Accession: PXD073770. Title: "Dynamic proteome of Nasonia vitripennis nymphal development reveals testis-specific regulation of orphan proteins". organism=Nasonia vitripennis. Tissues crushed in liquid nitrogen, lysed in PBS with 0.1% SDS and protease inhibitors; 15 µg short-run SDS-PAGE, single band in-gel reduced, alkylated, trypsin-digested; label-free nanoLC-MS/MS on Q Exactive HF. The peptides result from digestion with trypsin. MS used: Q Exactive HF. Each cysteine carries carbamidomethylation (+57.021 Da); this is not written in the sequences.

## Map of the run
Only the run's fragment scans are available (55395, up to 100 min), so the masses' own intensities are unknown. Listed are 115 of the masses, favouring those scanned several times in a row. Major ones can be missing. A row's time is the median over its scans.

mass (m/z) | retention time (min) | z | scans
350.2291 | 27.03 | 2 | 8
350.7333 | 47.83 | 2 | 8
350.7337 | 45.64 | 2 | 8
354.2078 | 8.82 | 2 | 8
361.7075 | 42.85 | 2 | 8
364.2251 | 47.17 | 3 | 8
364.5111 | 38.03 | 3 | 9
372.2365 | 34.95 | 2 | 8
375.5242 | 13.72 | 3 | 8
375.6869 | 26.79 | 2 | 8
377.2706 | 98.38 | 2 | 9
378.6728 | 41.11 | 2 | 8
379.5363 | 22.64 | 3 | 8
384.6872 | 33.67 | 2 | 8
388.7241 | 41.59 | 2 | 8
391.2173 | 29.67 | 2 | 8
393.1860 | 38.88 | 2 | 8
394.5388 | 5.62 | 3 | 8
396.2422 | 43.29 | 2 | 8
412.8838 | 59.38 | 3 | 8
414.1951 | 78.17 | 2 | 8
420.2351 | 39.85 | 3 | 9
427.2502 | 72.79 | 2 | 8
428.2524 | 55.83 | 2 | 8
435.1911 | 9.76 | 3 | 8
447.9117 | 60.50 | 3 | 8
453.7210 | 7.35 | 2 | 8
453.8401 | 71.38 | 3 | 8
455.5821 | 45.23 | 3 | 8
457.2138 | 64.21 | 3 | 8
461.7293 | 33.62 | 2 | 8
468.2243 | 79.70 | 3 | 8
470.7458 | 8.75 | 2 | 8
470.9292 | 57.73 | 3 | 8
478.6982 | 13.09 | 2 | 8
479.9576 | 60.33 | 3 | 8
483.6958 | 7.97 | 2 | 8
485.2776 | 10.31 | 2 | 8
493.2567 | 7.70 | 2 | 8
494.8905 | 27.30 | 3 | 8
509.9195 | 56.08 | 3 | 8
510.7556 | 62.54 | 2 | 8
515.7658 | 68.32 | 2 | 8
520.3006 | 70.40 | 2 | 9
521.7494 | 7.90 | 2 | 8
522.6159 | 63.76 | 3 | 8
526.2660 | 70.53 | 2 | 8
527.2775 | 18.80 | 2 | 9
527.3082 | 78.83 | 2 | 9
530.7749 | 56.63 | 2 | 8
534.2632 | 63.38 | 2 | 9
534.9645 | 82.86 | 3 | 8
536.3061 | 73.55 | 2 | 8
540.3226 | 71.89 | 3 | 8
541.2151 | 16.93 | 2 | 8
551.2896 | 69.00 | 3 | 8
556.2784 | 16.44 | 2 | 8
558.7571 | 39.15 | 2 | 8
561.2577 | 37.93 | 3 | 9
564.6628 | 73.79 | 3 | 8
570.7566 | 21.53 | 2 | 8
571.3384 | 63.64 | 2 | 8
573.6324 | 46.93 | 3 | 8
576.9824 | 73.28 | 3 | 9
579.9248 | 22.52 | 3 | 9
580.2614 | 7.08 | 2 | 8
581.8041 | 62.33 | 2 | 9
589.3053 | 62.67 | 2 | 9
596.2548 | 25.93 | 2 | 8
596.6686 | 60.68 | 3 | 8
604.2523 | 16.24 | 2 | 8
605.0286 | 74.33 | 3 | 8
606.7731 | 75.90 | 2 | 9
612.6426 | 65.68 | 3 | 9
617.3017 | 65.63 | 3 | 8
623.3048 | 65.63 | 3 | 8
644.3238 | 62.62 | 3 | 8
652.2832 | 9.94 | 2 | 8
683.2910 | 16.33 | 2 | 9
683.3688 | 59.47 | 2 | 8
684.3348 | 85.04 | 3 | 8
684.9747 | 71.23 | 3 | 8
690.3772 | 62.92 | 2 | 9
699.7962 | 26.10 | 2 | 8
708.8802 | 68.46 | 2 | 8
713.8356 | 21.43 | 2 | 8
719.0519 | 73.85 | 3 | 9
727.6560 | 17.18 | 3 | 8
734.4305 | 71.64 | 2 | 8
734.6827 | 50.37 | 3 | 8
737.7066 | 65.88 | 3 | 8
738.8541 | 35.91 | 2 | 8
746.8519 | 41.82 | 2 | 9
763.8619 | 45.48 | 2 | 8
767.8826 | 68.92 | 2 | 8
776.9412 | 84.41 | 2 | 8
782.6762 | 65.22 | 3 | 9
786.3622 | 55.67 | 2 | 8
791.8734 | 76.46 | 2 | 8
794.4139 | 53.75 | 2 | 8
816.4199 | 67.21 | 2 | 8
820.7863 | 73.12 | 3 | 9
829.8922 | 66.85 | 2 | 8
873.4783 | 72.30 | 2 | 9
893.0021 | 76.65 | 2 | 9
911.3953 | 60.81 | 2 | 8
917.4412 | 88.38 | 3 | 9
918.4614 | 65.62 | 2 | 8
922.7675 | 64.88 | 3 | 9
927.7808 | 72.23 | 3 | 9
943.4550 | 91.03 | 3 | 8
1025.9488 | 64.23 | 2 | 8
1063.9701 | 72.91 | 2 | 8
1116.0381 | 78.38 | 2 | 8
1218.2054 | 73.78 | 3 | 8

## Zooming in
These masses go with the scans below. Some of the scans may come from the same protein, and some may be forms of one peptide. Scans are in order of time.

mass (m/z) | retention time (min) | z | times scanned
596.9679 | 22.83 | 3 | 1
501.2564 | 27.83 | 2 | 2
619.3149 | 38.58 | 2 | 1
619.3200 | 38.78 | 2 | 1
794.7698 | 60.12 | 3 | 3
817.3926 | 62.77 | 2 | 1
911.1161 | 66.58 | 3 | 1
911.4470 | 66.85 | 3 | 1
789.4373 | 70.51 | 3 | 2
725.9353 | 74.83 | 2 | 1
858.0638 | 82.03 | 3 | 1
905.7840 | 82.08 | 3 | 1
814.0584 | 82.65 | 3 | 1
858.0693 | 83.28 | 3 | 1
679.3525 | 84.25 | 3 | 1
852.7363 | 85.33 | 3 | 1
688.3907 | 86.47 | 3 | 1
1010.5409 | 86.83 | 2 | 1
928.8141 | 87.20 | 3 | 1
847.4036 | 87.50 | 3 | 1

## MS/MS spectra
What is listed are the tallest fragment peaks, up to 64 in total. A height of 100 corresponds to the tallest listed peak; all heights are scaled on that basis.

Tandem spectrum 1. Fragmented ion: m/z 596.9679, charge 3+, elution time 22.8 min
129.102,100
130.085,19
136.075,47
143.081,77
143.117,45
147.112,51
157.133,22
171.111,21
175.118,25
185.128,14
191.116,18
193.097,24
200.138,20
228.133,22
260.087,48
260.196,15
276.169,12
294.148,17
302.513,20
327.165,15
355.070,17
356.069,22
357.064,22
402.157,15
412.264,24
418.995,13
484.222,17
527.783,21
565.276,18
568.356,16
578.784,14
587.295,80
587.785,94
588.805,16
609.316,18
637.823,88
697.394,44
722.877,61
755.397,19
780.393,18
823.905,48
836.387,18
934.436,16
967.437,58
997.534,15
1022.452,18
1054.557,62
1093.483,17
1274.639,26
Sequence: AASDGLGYGSNVEGVHKK, probability 99%
From: Nicalin (100121347, A0A7M7G6Y4)
Fragment annotation: 147.112 -> y1; 412.264 -> y3; 568.356 -> y5; 697.394 -> y6; 997.534 -> y9; 1054.557 -> y10; 527.783 -> y10^2+; 609.316 -> y11^2+; 1274.639 -> y12; 637.823 -> y12^2+; 722.877 -> y14^2+; 780.393 -> y15^2+; 823.905 -> y16^2+; 143.081 -> b2; 402.157 -> b5; 129.102 -> y1-18; 130.085 -> y1-17; 276.169 -> y5-17^2+; 143.117 -> GL-28 internal; 171.111 -> GL internal; 228.133 -> GLG internal; 260.087 -> SDG internal; 136.075 -> imm(Y)

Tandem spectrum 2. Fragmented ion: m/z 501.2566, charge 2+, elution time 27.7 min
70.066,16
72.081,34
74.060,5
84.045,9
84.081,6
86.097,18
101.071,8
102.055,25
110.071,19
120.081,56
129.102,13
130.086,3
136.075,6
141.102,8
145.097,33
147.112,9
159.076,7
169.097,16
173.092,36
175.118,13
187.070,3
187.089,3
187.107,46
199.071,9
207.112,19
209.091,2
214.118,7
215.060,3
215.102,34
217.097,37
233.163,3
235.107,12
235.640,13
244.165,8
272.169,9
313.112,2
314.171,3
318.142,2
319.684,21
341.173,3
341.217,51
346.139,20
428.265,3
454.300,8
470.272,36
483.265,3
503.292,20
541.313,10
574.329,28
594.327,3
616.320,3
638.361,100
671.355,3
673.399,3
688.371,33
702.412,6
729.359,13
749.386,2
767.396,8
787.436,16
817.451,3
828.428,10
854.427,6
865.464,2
Sequence: FSEPAPTPR, probability 99%
From: MADF domain-containing protein (100123663, A0A7M7GGQ4)
Fragment annotation: 175.118 -> y1; 272.169 -> y2; 470.272 -> y4; 235.640 -> y4^2+; 541.313 -> y5; 638.361 -> y6; 319.684 -> y6^2+; 767.396 -> y7; 854.427 -> y8; 235.107 -> b2; 749.386 -> y7-18; 217.097 -> b2-18; 346.139 -> b3-18; 207.112 -> a2; 70.066 -> imm(P); 74.060 -> imm(T); 84.045 -> imm(E-18); 102.055 -> imm(E); 120.081 -> imm(F)
Likely interfering peptide: TAVCDIPPK/2 at m/z 500.76, with 147.112 -> y1; 173.092 -> b2; 244.165 -> y2; 341.217 -> y3; 454.300 -> y4; 729.359 -> y6; 828.428 -> y7

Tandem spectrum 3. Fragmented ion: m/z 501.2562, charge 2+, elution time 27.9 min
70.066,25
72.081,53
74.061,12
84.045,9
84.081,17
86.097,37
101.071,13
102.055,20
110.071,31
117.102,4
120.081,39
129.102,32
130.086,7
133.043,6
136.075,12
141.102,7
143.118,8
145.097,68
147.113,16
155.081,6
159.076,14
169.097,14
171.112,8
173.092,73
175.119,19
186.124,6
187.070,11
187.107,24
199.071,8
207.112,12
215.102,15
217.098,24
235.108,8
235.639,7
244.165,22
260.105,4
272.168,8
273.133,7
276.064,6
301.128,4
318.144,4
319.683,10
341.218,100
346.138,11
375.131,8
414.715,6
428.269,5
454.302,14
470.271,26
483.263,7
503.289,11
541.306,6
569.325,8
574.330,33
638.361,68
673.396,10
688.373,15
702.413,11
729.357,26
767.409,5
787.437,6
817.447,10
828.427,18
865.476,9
The same precursor as scan 2 and at about the same time. The peaks in common include that scan's y1, y2, y4, y4^2+, y5, y6, y6^2+ and y7.
Sequence: FSEPAPTPR, probability 99%
From: MADF domain-containing protein (100123663, A0A7M7GGQ4)
Fragment annotation: 175.119 -> y1; 272.168 -> y2; 470.271 -> y4; 235.639 -> y4^2+; 541.306 -> y5; 638.361 -> y6; 319.683 -> y6^2+; 767.409 -> y7; 235.108 -> b2; 217.098 -> b2-18; 346.138 -> b3-18; 207.112 -> a2; 70.066 -> imm(P); 74.061 -> imm(T); 84.045 -> imm(E-18); 102.055 -> imm(E); 120.081 -> imm(F)
Likely interfering peptide: TAVCDIPPK/2 at m/z 500.76, with 147.113 -> y1; 173.092 -> b2; 244.165 -> y2; 341.218 -> y3; 454.302 -> y4; 569.325 -> y5; 729.357 -> y6; 828.427 -> y7

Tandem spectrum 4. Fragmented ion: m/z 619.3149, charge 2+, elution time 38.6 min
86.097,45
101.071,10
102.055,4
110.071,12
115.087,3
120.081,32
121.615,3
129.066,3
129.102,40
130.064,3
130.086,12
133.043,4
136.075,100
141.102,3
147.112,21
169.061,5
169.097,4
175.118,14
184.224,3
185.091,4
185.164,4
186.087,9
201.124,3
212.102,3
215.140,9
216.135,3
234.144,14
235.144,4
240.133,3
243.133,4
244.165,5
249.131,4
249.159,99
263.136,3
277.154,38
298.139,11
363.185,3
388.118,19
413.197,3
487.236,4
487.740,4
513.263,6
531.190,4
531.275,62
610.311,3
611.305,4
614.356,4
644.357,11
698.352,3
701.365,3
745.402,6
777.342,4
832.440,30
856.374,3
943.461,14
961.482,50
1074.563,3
Sequence: YLESTLPAESK, probability 90%
From: MADF domain-containing protein (100123663, A0A7M7GGQ4)
Fragment annotation: 147.112 -> y1; 234.144 -> y2; 363.185 -> y3; 531.275 -> y5; 644.357 -> y6; 745.402 -> y7; 832.440 -> y8; 961.482 -> y9; 1074.563 -> y10; 277.154 -> b2; 129.102 -> y1-18; 130.086 -> y1-17; 216.135 -> y2-18; 513.263 -> y5-18; 943.461 -> y9-18; 249.159 -> a2; 610.311 -> prec-18^2+; 141.102 -> PA-28 internal; 169.097 -> PA internal; 215.140 -> TL internal; 243.133 -> LE internal; 298.139 -> PAE internal; 86.097 -> imm(L/I); 102.055 -> imm(E); 136.075 -> imm(Y)

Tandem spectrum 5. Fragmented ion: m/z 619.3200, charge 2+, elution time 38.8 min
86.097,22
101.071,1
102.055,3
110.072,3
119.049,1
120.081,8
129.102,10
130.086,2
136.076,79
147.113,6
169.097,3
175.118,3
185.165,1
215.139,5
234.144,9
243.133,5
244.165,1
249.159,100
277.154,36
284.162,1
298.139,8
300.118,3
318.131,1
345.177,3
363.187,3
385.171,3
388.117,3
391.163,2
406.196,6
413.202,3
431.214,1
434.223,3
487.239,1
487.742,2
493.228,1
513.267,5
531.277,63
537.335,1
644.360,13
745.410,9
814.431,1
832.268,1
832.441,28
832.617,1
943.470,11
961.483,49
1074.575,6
Same precursor as scan 4 and at about the same time. The peaks in common include scan 4's y2, y3, y5, y6, y7, y8, y9 and y10.
Sequence: YLESTLPAESK, probability 99%
From: MADF domain-containing protein (100123663, A0A7M7GGQ4)
Fragment annotation: 147.113 -> y1; 234.144 -> y2; 363.187 -> y3; 434.223 -> y4; 531.277 -> y5; 644.360 -> y6; 745.410 -> y7; 832.441 -> y8; 961.483 -> y9; 1074.575 -> y10; 277.154 -> b2; 406.196 -> b3; 493.228 -> b4; 129.102 -> y1-18; 130.086 -> y1-17; 345.177 -> y3-18; 513.267 -> y5-18; 814.431 -> y8-18; 943.470 -> y9-18; 249.159 -> a2; 169.097 -> PA internal; 215.139 -> TL internal; 243.133 -> LE internal; 298.139 -> PAE internal; 300.118 -> EST-18 internal; 318.131 -> EST internal; 385.171 -> PAES internal; 431.214 -> LEST internal; 86.097 -> imm(L/I); 102.055 -> imm(E); 136.076 -> imm(Y)

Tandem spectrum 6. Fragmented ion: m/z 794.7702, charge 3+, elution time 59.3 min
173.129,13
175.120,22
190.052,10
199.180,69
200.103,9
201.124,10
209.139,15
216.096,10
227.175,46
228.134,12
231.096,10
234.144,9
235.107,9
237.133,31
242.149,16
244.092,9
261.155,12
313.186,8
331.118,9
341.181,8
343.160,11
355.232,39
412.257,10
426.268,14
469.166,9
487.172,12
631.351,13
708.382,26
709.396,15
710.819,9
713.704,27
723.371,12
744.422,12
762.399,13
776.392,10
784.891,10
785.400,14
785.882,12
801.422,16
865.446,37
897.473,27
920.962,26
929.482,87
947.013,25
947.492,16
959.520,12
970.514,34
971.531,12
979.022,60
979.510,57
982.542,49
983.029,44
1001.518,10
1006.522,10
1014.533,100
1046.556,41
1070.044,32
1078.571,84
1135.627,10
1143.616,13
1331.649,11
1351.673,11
Sequence: ILQAVQQRPEIM[Oxidation]NTLNQITR, probability 99%
From: MADF domain-containing protein (100123663, A0A7M7GGQ4)
Fragment annotation: 175.120 -> y1; 631.351 -> y5; 744.422 -> y6; 959.520 -> y8; 723.371 -> y12^2+; 801.422 -> y13^2+; 865.446 -> y14^2+; 929.482 -> y15^2+; 979.022 -> y16^2+; 1014.533 -> y17^2+; 1078.571 -> y18^2+; 227.175 -> b2; 355.232 -> b3; 426.268 -> b4; 1331.649 -> y11-17; 920.962 -> y15-17^2+; 947.013 -> y16-64^2+; 970.514 -> y16-17^2+; 1070.044 -> y18-17^2+; 199.180 -> a2; 200.103 -> QA internal; 216.096 -> NT internal; 228.134 -> VQ internal; 242.149 -> LQ internal; 313.186 -> LQA internal; 412.257 -> LQAV internal

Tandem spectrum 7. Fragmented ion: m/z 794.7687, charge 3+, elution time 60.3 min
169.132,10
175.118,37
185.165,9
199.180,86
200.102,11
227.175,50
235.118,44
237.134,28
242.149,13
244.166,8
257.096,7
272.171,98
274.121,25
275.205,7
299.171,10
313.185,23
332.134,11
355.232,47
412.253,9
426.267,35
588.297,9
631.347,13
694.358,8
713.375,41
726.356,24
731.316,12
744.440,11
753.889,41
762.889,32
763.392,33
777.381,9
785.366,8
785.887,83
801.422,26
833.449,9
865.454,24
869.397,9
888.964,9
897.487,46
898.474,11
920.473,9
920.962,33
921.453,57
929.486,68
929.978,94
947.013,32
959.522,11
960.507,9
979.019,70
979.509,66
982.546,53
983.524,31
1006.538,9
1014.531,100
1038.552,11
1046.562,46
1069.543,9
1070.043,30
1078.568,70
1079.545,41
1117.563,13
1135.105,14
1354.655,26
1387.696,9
The same precursor as scan 6. The peaks in common include that scan's y6, y8, y13^2+, y14^2+, y15^2+, y16^2+, y17^2+ and y18^2+.
Sequence: ILQAVQQRPEIM[Oxidation]NTLNQITR, probability 99%
From: MADF domain-containing protein (100123663, A0A7M7GGQ4)
Fragment annotation: 175.118 -> y1; 631.347 -> y5; 744.440 -> y6; 959.522 -> y8; 801.422 -> y13^2+; 865.454 -> y14^2+; 929.486 -> y15^2+; 979.019 -> y16^2+; 1014.531 -> y17^2+; 1078.568 -> y18^2+; 1135.105 -> y19^2+; 227.175 -> b2; 355.232 -> b3; 426.267 -> b4; 833.449 -> y14-64^2+; 897.487 -> y15-64^2+; 920.473 -> y15-18^2+; 920.962 -> y15-17^2+; 947.013 -> y16-64^2+; 1046.562 -> y18-64^2+; 1069.543 -> y18-18^2+; 1070.043 -> y18-17^2+; 199.180 -> a2; 299.171 -> QAV internal; 313.185 -> LQA internal; 412.253 -> LQAV internal

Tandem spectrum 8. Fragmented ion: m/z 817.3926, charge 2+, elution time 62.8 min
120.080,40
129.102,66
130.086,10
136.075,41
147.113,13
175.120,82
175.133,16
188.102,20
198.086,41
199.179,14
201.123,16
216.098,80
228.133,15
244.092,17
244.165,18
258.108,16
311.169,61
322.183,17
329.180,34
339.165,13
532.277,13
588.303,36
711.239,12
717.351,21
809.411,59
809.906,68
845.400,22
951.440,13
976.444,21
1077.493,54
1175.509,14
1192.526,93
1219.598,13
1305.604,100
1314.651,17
Sequence: NTILDTMQEGQIDR, probability 99%
From: Nicalin (100121347, A0A7M7G6Y4)
Fragment annotation: 175.120 -> y1; 588.303 -> y5; 717.351 -> y6; 845.400 -> y7; 976.444 -> y8; 1077.493 -> y9; 1192.526 -> y10; 1305.604 -> y11; 216.098 -> b2; 329.180 -> b3; 1175.509 -> y10-17; 198.086 -> b2-18; 311.169 -> b3-18; 188.102 -> a2; 258.108 -> QE internal

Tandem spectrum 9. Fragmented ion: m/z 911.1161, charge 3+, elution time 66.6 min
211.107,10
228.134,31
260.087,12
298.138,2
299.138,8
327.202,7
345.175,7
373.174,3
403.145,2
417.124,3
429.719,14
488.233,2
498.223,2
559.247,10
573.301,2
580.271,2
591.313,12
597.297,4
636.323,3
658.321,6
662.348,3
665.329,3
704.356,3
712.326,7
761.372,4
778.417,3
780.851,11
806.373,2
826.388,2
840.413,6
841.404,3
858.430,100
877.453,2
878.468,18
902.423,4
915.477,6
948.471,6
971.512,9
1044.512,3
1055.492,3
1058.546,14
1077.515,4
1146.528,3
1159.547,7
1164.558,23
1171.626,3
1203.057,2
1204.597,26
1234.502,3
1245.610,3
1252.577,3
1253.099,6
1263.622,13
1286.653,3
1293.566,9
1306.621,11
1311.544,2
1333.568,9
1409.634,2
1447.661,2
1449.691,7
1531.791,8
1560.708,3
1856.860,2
Sequence: VQVSNIVHEM[Oxidation]EYDLSLPGNTQVDK, probability 90%
From: MADF domain-containing protein (100123663, A0A7M7GGQ4)
Fragment annotation: 704.356 -> y6; 761.372 -> y7; 858.430 -> y8; 429.719 -> y8^2+; 971.512 -> y9; 1058.546 -> y10; 1171.626 -> y11; 1286.653 -> y12; 1159.547 -> y20^2+; 1203.057 -> y21^2+; 228.134 -> b2; 327.202 -> b3; 1560.708 -> b13; 780.851 -> b13^2+; 840.413 -> y8-18; 841.404 -> y8-17; 211.107 -> b2-17; 1856.860 -> b16-17; 597.297 -> PGNTQV internal

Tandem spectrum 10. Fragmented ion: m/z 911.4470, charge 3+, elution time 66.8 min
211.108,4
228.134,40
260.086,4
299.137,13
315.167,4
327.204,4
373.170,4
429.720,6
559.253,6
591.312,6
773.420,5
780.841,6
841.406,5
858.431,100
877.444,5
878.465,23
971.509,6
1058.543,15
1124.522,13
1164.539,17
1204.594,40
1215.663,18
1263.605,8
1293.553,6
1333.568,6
Sequence: VQVSNIVHEM[Oxidation]EYDLSLPGNTQVDK as its M+1 isotope, probability 85% / VQVSN[Deamidated]IVHEM[Oxidation]EYDLSLPGNTQVDK, probability 5%
From: MADF domain-containing protein (100123663, A0A7M7GGQ4)
Fragment annotation for the leading candidate: 858.431 -> y8; 429.720 -> y8^2+; 971.509 -> y9; 1058.543 -> y10; 228.134 -> b2; 327.204 -> b3; 780.841 -> b13^2+; 841.406 -> y8-17; 211.108 -> b2-17; 315.167 -> QVS internal

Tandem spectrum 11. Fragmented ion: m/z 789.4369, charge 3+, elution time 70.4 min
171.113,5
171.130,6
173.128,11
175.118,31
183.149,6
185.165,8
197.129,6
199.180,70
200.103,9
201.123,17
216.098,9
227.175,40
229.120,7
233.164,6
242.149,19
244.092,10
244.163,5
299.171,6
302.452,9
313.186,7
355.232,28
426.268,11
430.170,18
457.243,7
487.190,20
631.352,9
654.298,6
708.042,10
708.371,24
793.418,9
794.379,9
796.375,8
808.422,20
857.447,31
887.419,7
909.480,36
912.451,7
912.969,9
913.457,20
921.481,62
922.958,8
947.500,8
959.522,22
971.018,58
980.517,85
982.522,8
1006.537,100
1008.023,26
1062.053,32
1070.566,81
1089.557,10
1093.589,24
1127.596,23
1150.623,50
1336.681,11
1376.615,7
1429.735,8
Compared with scan 7, the neutral mass is about 16.00 Da lighter. Shared peaks include scan 7's b2, b3, b4, y1, y5 and y8. Moved by the same mass, divided by the ion's charge: scan 7's y13^2+ to 793.418, y14^2+ to 857.447, y15^2+ to 921.481, y16^2+ to 971.018, y17^2+ to 1006.537.
Sequence: ILQAVQQRPEIMNTLNQITR, probability 99%
From: MADF domain-containing protein (100123663, A0A7M7GGQ4)
Fragment annotation: 175.118 -> y1; 631.352 -> y5; 959.522 -> y8; 1429.735 -> y12; 793.418 -> y13^2+; 857.447 -> y14^2+; 921.481 -> y15^2+; 971.018 -> y16^2+; 1006.537 -> y17^2+; 1070.566 -> y18^2+; 227.175 -> b2; 355.232 -> b3; 426.268 -> b4; 912.969 -> y15-17^2+; 1062.053 -> y18-17^2+; 980.517 -> b17-18^2+; 199.180 -> a2; 171.113 -> AV internal; 200.103 -> QA internal; 216.098 -> NT internal; 242.149 -> LQ internal; 299.171 -> QAV internal; 313.186 -> LQA internal

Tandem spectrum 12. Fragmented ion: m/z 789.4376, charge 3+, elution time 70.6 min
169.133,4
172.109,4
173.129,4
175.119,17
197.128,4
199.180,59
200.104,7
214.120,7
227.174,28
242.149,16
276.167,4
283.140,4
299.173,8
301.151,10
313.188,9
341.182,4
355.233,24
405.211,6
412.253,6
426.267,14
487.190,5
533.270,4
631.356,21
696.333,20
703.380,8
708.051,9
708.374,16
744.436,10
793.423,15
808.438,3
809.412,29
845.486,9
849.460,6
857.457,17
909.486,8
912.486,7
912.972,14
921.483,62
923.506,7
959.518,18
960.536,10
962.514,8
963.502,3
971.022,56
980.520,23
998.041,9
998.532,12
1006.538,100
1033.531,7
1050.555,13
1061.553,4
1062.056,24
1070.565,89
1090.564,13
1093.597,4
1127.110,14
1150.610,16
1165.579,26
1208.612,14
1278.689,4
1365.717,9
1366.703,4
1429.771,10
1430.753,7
Same precursor as scan 11 and at about the same time. The peaks in common include scan 11's y5, y8, y13^2+, y14^2+, y15^2+, y16^2+, y17^2+ and y18^2+.
Sequence: ILQAVQQRPEIMNTLNQITR, probability 98%
From: MADF domain-containing protein (100123663, A0A7M7GGQ4)
Fragment annotation: 175.119 -> y1; 276.167 -> y2; 631.356 -> y5; 744.436 -> y6; 845.486 -> y7; 959.518 -> y8; 1090.564 -> y9; 793.423 -> y13^2+; 857.457 -> y14^2+; 921.483 -> y15^2+; 971.022 -> y16^2+; 1006.538 -> y17^2+; 1070.565 -> y18^2+; 1127.110 -> y19^2+; 227.174 -> b2; 355.233 -> b3; 426.267 -> b4; 912.486 -> y15-18^2+; 912.972 -> y15-17^2+; 962.514 -> y16-17^2+; 1061.553 -> y18-18^2+; 1062.056 -> y18-17^2+; 980.520 -> b17-18^2+; 199.180 -> a2; 172.109 -> QA-28 internal; 200.104 -> QA internal; 242.149 -> LQ internal; 299.173 -> QAV internal; 313.188 -> LQA internal; 412.253 -> LQAV internal

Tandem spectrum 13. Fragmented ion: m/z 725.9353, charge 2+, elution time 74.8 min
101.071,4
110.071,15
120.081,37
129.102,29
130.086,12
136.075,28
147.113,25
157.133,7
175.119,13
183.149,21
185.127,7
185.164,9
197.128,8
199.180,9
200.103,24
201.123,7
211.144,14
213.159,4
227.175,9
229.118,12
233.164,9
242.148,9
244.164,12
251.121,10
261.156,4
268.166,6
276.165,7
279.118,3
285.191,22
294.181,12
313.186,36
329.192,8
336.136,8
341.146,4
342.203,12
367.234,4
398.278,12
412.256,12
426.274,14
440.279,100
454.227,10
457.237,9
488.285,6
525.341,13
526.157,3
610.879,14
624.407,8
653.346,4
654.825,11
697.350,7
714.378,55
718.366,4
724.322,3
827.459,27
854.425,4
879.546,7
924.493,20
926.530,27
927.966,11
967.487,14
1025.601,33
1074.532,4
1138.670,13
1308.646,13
Sequence: AGALIVVLPENINK, probability 99%
From: Nicalin (100121347, A0A7M7G6Y4)
Fragment annotation: 147.113 -> y1; 261.156 -> y2; 488.285 -> y4; 714.378 -> y6; 827.459 -> y7; 926.530 -> y8; 1025.601 -> y9; 1138.670 -> y10; 200.103 -> b3; 313.186 -> b4; 426.274 -> b5; 525.341 -> b6; 624.407 -> b7; 129.102 -> y1-18; 130.086 -> y1-17; 697.350 -> y6-17; 101.071 -> a2; 285.191 -> a4; 398.278 -> a5; 242.148 -> GAL internal; 341.146 -> PEN internal; 454.227 -> LPEN internal

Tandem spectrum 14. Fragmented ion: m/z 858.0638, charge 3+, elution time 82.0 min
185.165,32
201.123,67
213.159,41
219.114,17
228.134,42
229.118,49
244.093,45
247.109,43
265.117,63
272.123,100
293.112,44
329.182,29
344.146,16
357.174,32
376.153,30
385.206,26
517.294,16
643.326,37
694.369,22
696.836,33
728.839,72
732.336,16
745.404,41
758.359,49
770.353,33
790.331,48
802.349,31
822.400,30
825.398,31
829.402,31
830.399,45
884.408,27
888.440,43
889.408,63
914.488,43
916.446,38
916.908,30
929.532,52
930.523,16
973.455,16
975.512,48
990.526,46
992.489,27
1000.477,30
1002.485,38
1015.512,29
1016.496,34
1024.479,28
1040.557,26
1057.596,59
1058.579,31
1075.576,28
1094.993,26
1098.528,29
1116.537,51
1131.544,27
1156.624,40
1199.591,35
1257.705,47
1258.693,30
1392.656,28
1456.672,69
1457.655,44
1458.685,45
Sequence: GVDLDQLLDM[Oxidation]PNDQLMDLM[Oxidation]HAR, probability 90%
From: 40S ribosomal protein S15 (100113507, A0A7M7LL64)
Fragment annotation: 643.326 -> y5; 758.359 -> y6; 889.408 -> y7; 1002.485 -> y8; 1456.672 -> y12; 728.839 -> y12^2+; 802.349 -> y13^2+; 272.123 -> b3; 385.206 -> b4; 1116.537 -> b10; 825.398 -> y7-64; 696.836 -> y12-64^2+; 770.353 -> y13-64^2+; 1098.528 -> b10-18; 344.146 -> DLD internal; 357.174 -> LDQ internal; 376.153 -> LDM[Oxidation] internal

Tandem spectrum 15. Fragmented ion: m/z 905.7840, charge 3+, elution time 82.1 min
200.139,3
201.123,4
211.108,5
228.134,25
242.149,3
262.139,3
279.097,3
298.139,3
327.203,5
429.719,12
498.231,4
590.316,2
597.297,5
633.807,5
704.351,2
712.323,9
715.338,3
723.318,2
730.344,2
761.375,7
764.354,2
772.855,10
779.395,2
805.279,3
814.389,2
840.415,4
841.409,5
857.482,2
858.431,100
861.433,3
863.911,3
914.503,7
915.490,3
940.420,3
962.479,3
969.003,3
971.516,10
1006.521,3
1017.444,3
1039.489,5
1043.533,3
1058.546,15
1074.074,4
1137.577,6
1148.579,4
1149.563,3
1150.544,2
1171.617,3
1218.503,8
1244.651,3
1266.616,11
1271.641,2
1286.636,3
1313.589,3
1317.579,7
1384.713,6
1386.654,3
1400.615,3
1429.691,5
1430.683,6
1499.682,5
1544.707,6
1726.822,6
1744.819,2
Against scan 9, this peptide measures about 16.00 Da lighter. The peaks in common include that scan's y6, y7, y8, y8^2+, y9, y10, y11 and y12. Shifted by that mass, divided by the ion's charge: that scan's b13 to 1544.707, b13^2+ to 772.855.
Sequence: VQVSNIVHEMEYDLSLPGNTQVDK, probability 99%
From: MADF domain-containing protein (100123663, A0A7M7GGQ4)
Fragment annotation: 262.139 -> y2; 590.316 -> y5; 704.351 -> y6; 761.375 -> y7; 858.431 -> y8; 429.719 -> y8^2+; 971.516 -> y9; 1058.546 -> y10; 1171.617 -> y11; 1286.636 -> y12; 228.134 -> b2; 327.203 -> b3; 1006.521 -> b9; 1137.577 -> b10; 1266.616 -> b11; 633.807 -> b11^2+; 1429.691 -> b12; 715.338 -> b12^2+; 1544.707 -> b13; 772.855 -> b13^2+; 1744.819 -> b15; 840.415 -> y8-18; 841.409 -> y8-17; 211.108 -> b2-17; 764.354 -> b13-17^2+; 1726.822 -> b15-18; 863.911 -> b15-18^2+; 200.139 -> a2; 201.123 -> LS internal; 279.097 -> YD internal; 498.231 -> PGNTQ internal; 597.297 -> PGNTQV internal; 1430.683 -> b12 isotope

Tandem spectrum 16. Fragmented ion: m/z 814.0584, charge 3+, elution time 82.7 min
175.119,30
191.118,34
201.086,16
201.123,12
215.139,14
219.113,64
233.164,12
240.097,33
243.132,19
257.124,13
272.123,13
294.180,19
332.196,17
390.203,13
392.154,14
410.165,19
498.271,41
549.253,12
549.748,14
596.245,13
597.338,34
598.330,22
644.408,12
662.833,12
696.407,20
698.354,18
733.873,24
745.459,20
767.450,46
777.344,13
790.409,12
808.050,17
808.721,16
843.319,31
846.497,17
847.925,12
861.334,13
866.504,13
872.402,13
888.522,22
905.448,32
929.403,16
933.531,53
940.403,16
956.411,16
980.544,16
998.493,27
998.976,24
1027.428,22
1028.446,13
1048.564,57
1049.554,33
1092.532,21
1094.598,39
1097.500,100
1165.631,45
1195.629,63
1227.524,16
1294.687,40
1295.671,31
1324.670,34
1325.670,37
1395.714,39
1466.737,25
Sequence: QQSTWDDLAAEFDSTTEVLKR, probability 99%
From: MADF domain-containing protein (100123663, A0A7M7GGQ4)
Fragment annotation: 175.119 -> y1; 644.408 -> y5; 745.459 -> y6; 846.497 -> y7; 933.531 -> y8; 1048.564 -> y9; 1195.629 -> y10; 598.330 -> y10^2+; 1324.670 -> y11; 662.833 -> y11^2+; 1395.714 -> y12; 698.354 -> y12^2+; 1466.737 -> y13; 733.873 -> y13^2+; 790.409 -> y14^2+; 847.925 -> y15^2+; 905.448 -> y16^2+; 998.493 -> y17^2+; 1092.532 -> y19^2+; 257.124 -> b2; 861.334 -> b7; 240.097 -> b2-17; 843.319 -> b7-18; 956.411 -> b8-18; 1027.428 -> b9-18; 1028.446 -> b9-17; 1227.524 -> b11-18; 808.050 -> prec-18^3+; 201.086 -> AE internal; 272.123 -> AAE internal; 1325.670 -> y11 isotope
Likely interfering peptide: AFIEANNVAVVGFFK/2 at m/z 813.44, with 219.113 -> b2; 294.180 -> y2; 332.196 -> b3; 498.271 -> y4; 597.338 -> y5; 696.407 -> y6; 1094.598 -> y10; 1165.631 -> y11

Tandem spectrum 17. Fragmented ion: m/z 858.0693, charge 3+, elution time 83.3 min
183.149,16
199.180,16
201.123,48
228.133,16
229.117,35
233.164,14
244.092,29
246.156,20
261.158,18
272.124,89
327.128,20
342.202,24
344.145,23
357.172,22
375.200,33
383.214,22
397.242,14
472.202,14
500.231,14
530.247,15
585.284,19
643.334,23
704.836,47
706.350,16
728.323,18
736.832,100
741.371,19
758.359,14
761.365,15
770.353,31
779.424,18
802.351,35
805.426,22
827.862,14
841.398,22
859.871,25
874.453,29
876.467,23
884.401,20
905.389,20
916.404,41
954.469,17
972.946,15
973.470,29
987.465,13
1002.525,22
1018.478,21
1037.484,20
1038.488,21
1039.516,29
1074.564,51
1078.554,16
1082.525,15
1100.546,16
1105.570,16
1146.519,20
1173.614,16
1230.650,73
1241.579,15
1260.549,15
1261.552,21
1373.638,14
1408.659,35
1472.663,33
Same precursor as scan 14. A modification may sit on another residue here, which would move the fragments between the two sites. Shared peaks include scan 14's b3, y5, y6 and y13^2+.
Sequence: GVDLDQLLDMPNDQLM[Oxidation]DLM[Oxidation]HAR, probability 99%
From: 40S ribosomal protein S15 (100113507, A0A7M7LL64)
Fragment annotation: 246.156 -> y2; 383.214 -> y3; 530.247 -> y4; 643.334 -> y5; 758.359 -> y6; 905.389 -> y7; 1018.478 -> y8; 1146.519 -> y9; 1261.552 -> y10; 1472.663 -> y12; 736.832 -> y12^2+; 802.351 -> y13^2+; 859.871 -> y14^2+; 916.404 -> y15^2+; 972.946 -> y16^2+; 272.124 -> b3; 500.231 -> b5; 741.371 -> b7; 1100.546 -> b10; 841.398 -> y7-64; 704.836 -> y12-64^2+; 728.323 -> y12-17^2+; 770.353 -> y13-64^2+; 827.862 -> y14-64^2+; 1082.525 -> b10-18; 1408.659 -> b13-18; 327.128 -> PND internal; 342.202 -> LLD internal; 344.145 -> DLD internal; 472.202 -> DLDQ internal

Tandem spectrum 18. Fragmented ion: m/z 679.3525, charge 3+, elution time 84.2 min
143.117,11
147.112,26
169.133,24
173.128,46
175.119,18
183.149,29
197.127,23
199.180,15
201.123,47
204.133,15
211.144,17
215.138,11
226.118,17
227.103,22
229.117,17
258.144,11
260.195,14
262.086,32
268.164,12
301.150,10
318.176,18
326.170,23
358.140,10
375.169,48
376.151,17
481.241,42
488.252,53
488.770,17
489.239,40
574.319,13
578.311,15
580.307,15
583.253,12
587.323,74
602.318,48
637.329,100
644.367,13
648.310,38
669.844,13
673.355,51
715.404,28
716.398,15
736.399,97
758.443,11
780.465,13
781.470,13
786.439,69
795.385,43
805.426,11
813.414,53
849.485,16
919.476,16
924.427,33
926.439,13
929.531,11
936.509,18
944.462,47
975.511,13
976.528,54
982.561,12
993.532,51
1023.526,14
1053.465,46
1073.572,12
Sequence: NM[Oxidation]IIVPEMVGSIVGVYNGK, probability 90%
From: 40S ribosomal protein S15 (100113507, A0A7M7LL64)
Fragment annotation: 147.112 -> y1; 204.133 -> y2; 318.176 -> y3; 481.241 -> y4; 580.307 -> y5; 637.329 -> y6; 736.399 -> y7; 849.485 -> y8; 936.509 -> y9; 993.532 -> y10; 262.086 -> b2; 375.169 -> b3; 488.252 -> b4; 587.323 -> b5; 813.414 -> b7; 944.462 -> b8; 301.150 -> y3-17; 919.476 -> y9-17; 975.511 -> y10-18; 358.140 -> b3-17; 926.439 -> b8-18; 673.355 -> prec-18^3+; 169.133 -> VP-28 internal; 173.128 -> SI-28 internal; 197.127 -> VP internal; 201.123 -> SI internal; 227.103 -> PE internal; 258.144 -> GSI internal; 326.170 -> VPE internal

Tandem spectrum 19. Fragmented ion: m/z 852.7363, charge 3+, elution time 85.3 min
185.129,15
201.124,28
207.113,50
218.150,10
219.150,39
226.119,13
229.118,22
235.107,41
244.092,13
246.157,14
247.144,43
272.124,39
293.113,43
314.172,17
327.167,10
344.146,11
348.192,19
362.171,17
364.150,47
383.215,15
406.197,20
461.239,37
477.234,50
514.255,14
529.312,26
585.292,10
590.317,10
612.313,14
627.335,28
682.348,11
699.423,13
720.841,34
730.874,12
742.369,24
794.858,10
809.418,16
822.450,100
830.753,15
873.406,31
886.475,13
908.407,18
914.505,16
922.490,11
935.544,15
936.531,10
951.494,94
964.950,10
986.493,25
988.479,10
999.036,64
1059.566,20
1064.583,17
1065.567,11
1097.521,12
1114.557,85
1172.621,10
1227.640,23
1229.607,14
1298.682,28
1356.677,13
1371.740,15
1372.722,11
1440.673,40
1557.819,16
Compared with scan 14, the neutral mass is about 15.98 Da lighter. Shared peaks include scan 14's b3. Moved by the same mass: that scan's y5 to 627.335, y6 to 742.369, y7 to 873.406, y8 to 986.493, y12 to 1440.673.
Sequence: GVDLDQLLDM[Oxidation]PNDQLMDLMHAR, probability 99%
From: 40S ribosomal protein S15 (100113507, A0A7M7LL64)
Fragment annotation: 246.157 -> y2; 383.215 -> y3; 514.255 -> y4; 627.335 -> y5; 314.172 -> y5^2+; 742.369 -> y6; 873.406 -> y7; 986.493 -> y8; 1114.557 -> y9; 1440.673 -> y12; 720.841 -> y12^2+; 908.407 -> y15^2+; 964.950 -> y16^2+; 272.124 -> b3; 1097.521 -> y9-17; 951.494 -> b9-18; 344.146 -> DLD internal

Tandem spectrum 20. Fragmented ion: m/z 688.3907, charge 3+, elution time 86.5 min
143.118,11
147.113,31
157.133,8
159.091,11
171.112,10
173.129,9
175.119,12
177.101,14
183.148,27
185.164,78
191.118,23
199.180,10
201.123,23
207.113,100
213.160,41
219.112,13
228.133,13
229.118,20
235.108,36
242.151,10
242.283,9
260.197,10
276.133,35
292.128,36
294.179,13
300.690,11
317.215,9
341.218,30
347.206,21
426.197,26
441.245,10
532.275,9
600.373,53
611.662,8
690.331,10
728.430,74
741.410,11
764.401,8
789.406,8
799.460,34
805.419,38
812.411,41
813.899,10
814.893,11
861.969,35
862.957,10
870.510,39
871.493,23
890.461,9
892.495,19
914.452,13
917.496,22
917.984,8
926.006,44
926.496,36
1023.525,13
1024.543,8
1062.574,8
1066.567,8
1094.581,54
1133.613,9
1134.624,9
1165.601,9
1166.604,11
Sequence: INILIEPNDGLPQIICLK, probability 25%
From: Uncharacterized protein (A0A7M7H351), if the peptide is right
Fragment annotation: 147.113 -> y1; 260.197 -> y2; 871.493 -> y7; 805.419 -> y14^2+; 861.969 -> y15^2+; 228.133 -> b2; 341.218 -> b3

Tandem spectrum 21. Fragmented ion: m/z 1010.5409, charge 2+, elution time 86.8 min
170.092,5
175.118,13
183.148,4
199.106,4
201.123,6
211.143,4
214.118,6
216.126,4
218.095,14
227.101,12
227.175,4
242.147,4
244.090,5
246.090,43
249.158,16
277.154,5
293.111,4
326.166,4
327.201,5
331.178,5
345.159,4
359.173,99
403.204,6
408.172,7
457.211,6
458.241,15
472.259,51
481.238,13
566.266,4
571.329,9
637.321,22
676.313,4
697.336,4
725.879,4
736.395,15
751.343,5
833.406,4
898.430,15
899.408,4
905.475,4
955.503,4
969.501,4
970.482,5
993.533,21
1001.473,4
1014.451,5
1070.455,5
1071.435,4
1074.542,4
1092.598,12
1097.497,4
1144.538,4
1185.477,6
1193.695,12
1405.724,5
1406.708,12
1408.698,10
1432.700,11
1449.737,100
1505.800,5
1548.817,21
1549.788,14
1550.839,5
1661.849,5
Against scan 18, the neutral mass is about 15.97 Da lighter. The peaks in common include scan 18's y4, y6, y7 and y10.
Sequence: NMIIVPEMVGSIVGVYNGK, probability 90%
From: 40S ribosomal protein S15 (100113507, A0A7M7LL64)
Fragment annotation: 481.238 -> y4; 637.321 -> y6; 736.395 -> y7; 993.533 -> y10; 1092.598 -> y11; 1449.737 -> y14; 1548.817 -> y15; 246.090 -> b2; 359.173 -> b3; 472.259 -> b4; 571.329 -> b5; 1432.700 -> y14-17; 218.095 -> a2; 331.178 -> a3; 199.106 -> PE-28 internal; 201.123 -> SI internal; 227.101 -> PE internal; 227.175 -> II internal; 457.211 -> VPEM internal

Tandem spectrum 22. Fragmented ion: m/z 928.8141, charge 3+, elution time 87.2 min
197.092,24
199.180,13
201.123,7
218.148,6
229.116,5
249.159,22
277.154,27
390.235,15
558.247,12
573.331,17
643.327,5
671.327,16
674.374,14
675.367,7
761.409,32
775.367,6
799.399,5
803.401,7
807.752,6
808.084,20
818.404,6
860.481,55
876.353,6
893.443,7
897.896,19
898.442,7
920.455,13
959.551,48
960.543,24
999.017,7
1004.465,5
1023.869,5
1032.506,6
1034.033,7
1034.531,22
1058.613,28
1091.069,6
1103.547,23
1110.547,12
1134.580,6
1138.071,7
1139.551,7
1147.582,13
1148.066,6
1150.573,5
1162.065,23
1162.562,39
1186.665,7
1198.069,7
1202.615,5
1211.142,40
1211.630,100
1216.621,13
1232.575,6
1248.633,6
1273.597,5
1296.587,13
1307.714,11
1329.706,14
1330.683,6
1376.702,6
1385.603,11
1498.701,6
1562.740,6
Sequence: AGSAAEALFNSISASGYQVVVSTGQAVAK as its M+1 isotope, probability 85%
From: Nicalin (100121347, A0A7M7G6Y4)
Fragment annotation: 218.148 -> y2; 573.331 -> y6; 674.374 -> y7; 761.409 -> y8; 860.481 -> y9; 959.551 -> y10; 1058.613 -> y11; 1186.665 -> y12; 675.367 -> y13^2+; 558.247 -> b7; 671.327 -> b8; 818.404 -> b9; 201.123 -> y2-17; 1273.597 -> b14-17

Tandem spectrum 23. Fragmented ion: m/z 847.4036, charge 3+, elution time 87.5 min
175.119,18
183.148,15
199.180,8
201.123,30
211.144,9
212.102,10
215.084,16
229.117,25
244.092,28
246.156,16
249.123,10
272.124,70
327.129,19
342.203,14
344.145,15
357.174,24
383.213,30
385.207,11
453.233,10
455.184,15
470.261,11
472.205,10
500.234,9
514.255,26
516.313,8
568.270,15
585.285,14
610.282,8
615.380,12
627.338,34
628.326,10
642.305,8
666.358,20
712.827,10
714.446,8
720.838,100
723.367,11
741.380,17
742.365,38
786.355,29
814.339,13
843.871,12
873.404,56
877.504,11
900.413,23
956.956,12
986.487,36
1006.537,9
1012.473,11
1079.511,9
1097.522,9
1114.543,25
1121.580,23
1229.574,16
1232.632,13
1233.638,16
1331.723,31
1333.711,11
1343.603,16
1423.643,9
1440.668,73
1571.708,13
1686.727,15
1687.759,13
Compared with scan 19, the neutral mass is about 16.00 Da lighter. Recurring here: that scan's y4, y5, y6, y7, y8, y9, y12 and y12^2+. Moved by the same mass, divided by the ion's charge: scan 19's y15^2+ to 900.413, y16^2+ to 956.956.
Sequence: GVDLDQLLDMPNDQLMDLMHAR, probability 99%
From: 40S ribosomal protein S15 (100113507, A0A7M7LL64)
Fragment annotation: 175.119 -> y1; 246.156 -> y2; 383.213 -> y3; 514.255 -> y4; 627.338 -> y5; 742.365 -> y6; 873.404 -> y7; 986.487 -> y8; 1114.543 -> y9; 1229.574 -> y10; 1440.668 -> y12; 720.838 -> y12^2+; 1571.708 -> y13; 786.355 -> y13^2+; 1686.727 -> y14; 843.871 -> y14^2+; 900.413 -> y15^2+; 956.956 -> y16^2+; 272.124 -> b3; 385.207 -> b4; 500.234 -> b5; 741.380 -> b7; 1097.522 -> y9-17; 1423.643 -> y12-17; 1012.473 -> y17-17^2+; 610.282 -> b6-18; 723.367 -> b7-18; 201.123 -> DL-28 internal; 212.102 -> PN internal; 229.117 -> DL internal; 244.092 -> DQ internal; 327.129 -> PND internal; 342.203 -> LLD internal; 344.145 -> DLD internal; 357.174 -> LDQ internal; 455.184 -> PNDQ internal; 470.261 -> LDQL internal; 472.205 -> DLDQ internal; 568.270 -> PNDQL internal

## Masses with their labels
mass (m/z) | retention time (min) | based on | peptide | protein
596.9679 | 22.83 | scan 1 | AASDGLGYGSNVEGVHKK | Nicalin (A0A7M7G6Y4)
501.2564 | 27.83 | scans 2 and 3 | FSEPAPTPR | MADF domain-containing protein (A0A7M7GGQ4)
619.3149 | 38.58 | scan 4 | YLESTLPAESK | MADF domain-containing protein (A0A7M7GGQ4)
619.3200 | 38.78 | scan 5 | YLESTLPAESK | MADF domain-containing protein (A0A7M7GGQ4)
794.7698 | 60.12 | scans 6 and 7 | ILQAVQQRPEIM[Oxidation]NTLNQITR | MADF domain-containing protein (A0A7M7GGQ4)
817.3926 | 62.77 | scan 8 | NTILDTMQEGQIDR | Nicalin (A0A7M7G6Y4)
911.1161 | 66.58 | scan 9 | VQVSNIVHEM[Oxidation]EYDLSLPGNTQVDK | MADF domain-containing protein (A0A7M7GGQ4)
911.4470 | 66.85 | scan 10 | VQVSNIVHEM[Oxidation]EYDLSLPGNTQVDK as its M+1 isotope | MADF domain-containing protein (A0A7M7GGQ4)
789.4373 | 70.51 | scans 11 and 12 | ILQAVQQRPEIMNTLNQITR | MADF domain-containing protein (A0A7M7GGQ4)
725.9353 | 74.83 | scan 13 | AGALIVVLPENINK | Nicalin (A0A7M7G6Y4)
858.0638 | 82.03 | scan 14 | GVDLDQLLDM[Oxidation]PNDQLMDLM[Oxidation]HAR | 40S ribosomal protein S15 (A0A7M7LL64)
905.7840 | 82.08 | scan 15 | VQVSNIVHEMEYDLSLPGNTQVDK | MADF domain-containing protein (A0A7M7GGQ4)
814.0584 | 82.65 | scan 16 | QQSTWDDLAAEFDSTTEVLKR | MADF domain-containing protein (A0A7M7GGQ4)
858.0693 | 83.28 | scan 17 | GVDLDQLLDMPNDQLM[Oxidation]DLM[Oxidation]HAR | 40S ribosomal protein S15 (A0A7M7LL64)
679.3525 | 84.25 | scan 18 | NM[Oxidation]IIVPEMVGSIVGVYNGK | 40S ribosomal protein S15 (A0A7M7LL64)
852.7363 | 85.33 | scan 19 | GVDLDQLLDM[Oxidation]PNDQLMDLMHAR | 40S ribosomal protein S15 (A0A7M7LL64)
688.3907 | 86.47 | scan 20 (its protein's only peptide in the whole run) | INILIEPNDGLPQIICLK (only a guess) | Uncharacterized protein (A0A7M7H351), if the peptide is right (rests on one peptide)
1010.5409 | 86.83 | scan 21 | NMIIVPEMVGSIVGVYNGK | 40S ribosomal protein S15 (A0A7M7LL64)
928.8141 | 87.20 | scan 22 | AGSAAEALFNSISASGYQVVVSTGQAVAK as its M+1 isotope | Nicalin (A0A7M7G6Y4)
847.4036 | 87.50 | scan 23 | GVDLDQLLDMPNDQLMDLMHAR | 40S ribosomal protein S15 (A0A7M7LL64)

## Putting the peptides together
- Scans 1, 8, 13 and 22: 4 peptides of Nicalin (100121347, A0A7M7G6Y4). These scans cover residues 101-114, 166-194, 341-358 and 395-408 of its 556 residues.
- Scans 2, 3, 4, 5, 6, 7, 9, 10, 11, 12, 15 and 16: 5 peptides of MADF domain-containing protein (100123663, A0A7M7GGQ4). These scans cover residues 19-38, 43-63, 220-230, 237-245 and 302-325 of its 333 residues.
- Scans 14, 17, 18, 19, 21 and 23: 2 peptides of 40S ribosomal protein S15 (100113507, A0A7M7LL64). These scans cover residues 21-42 and 84-102 of its 147 residues.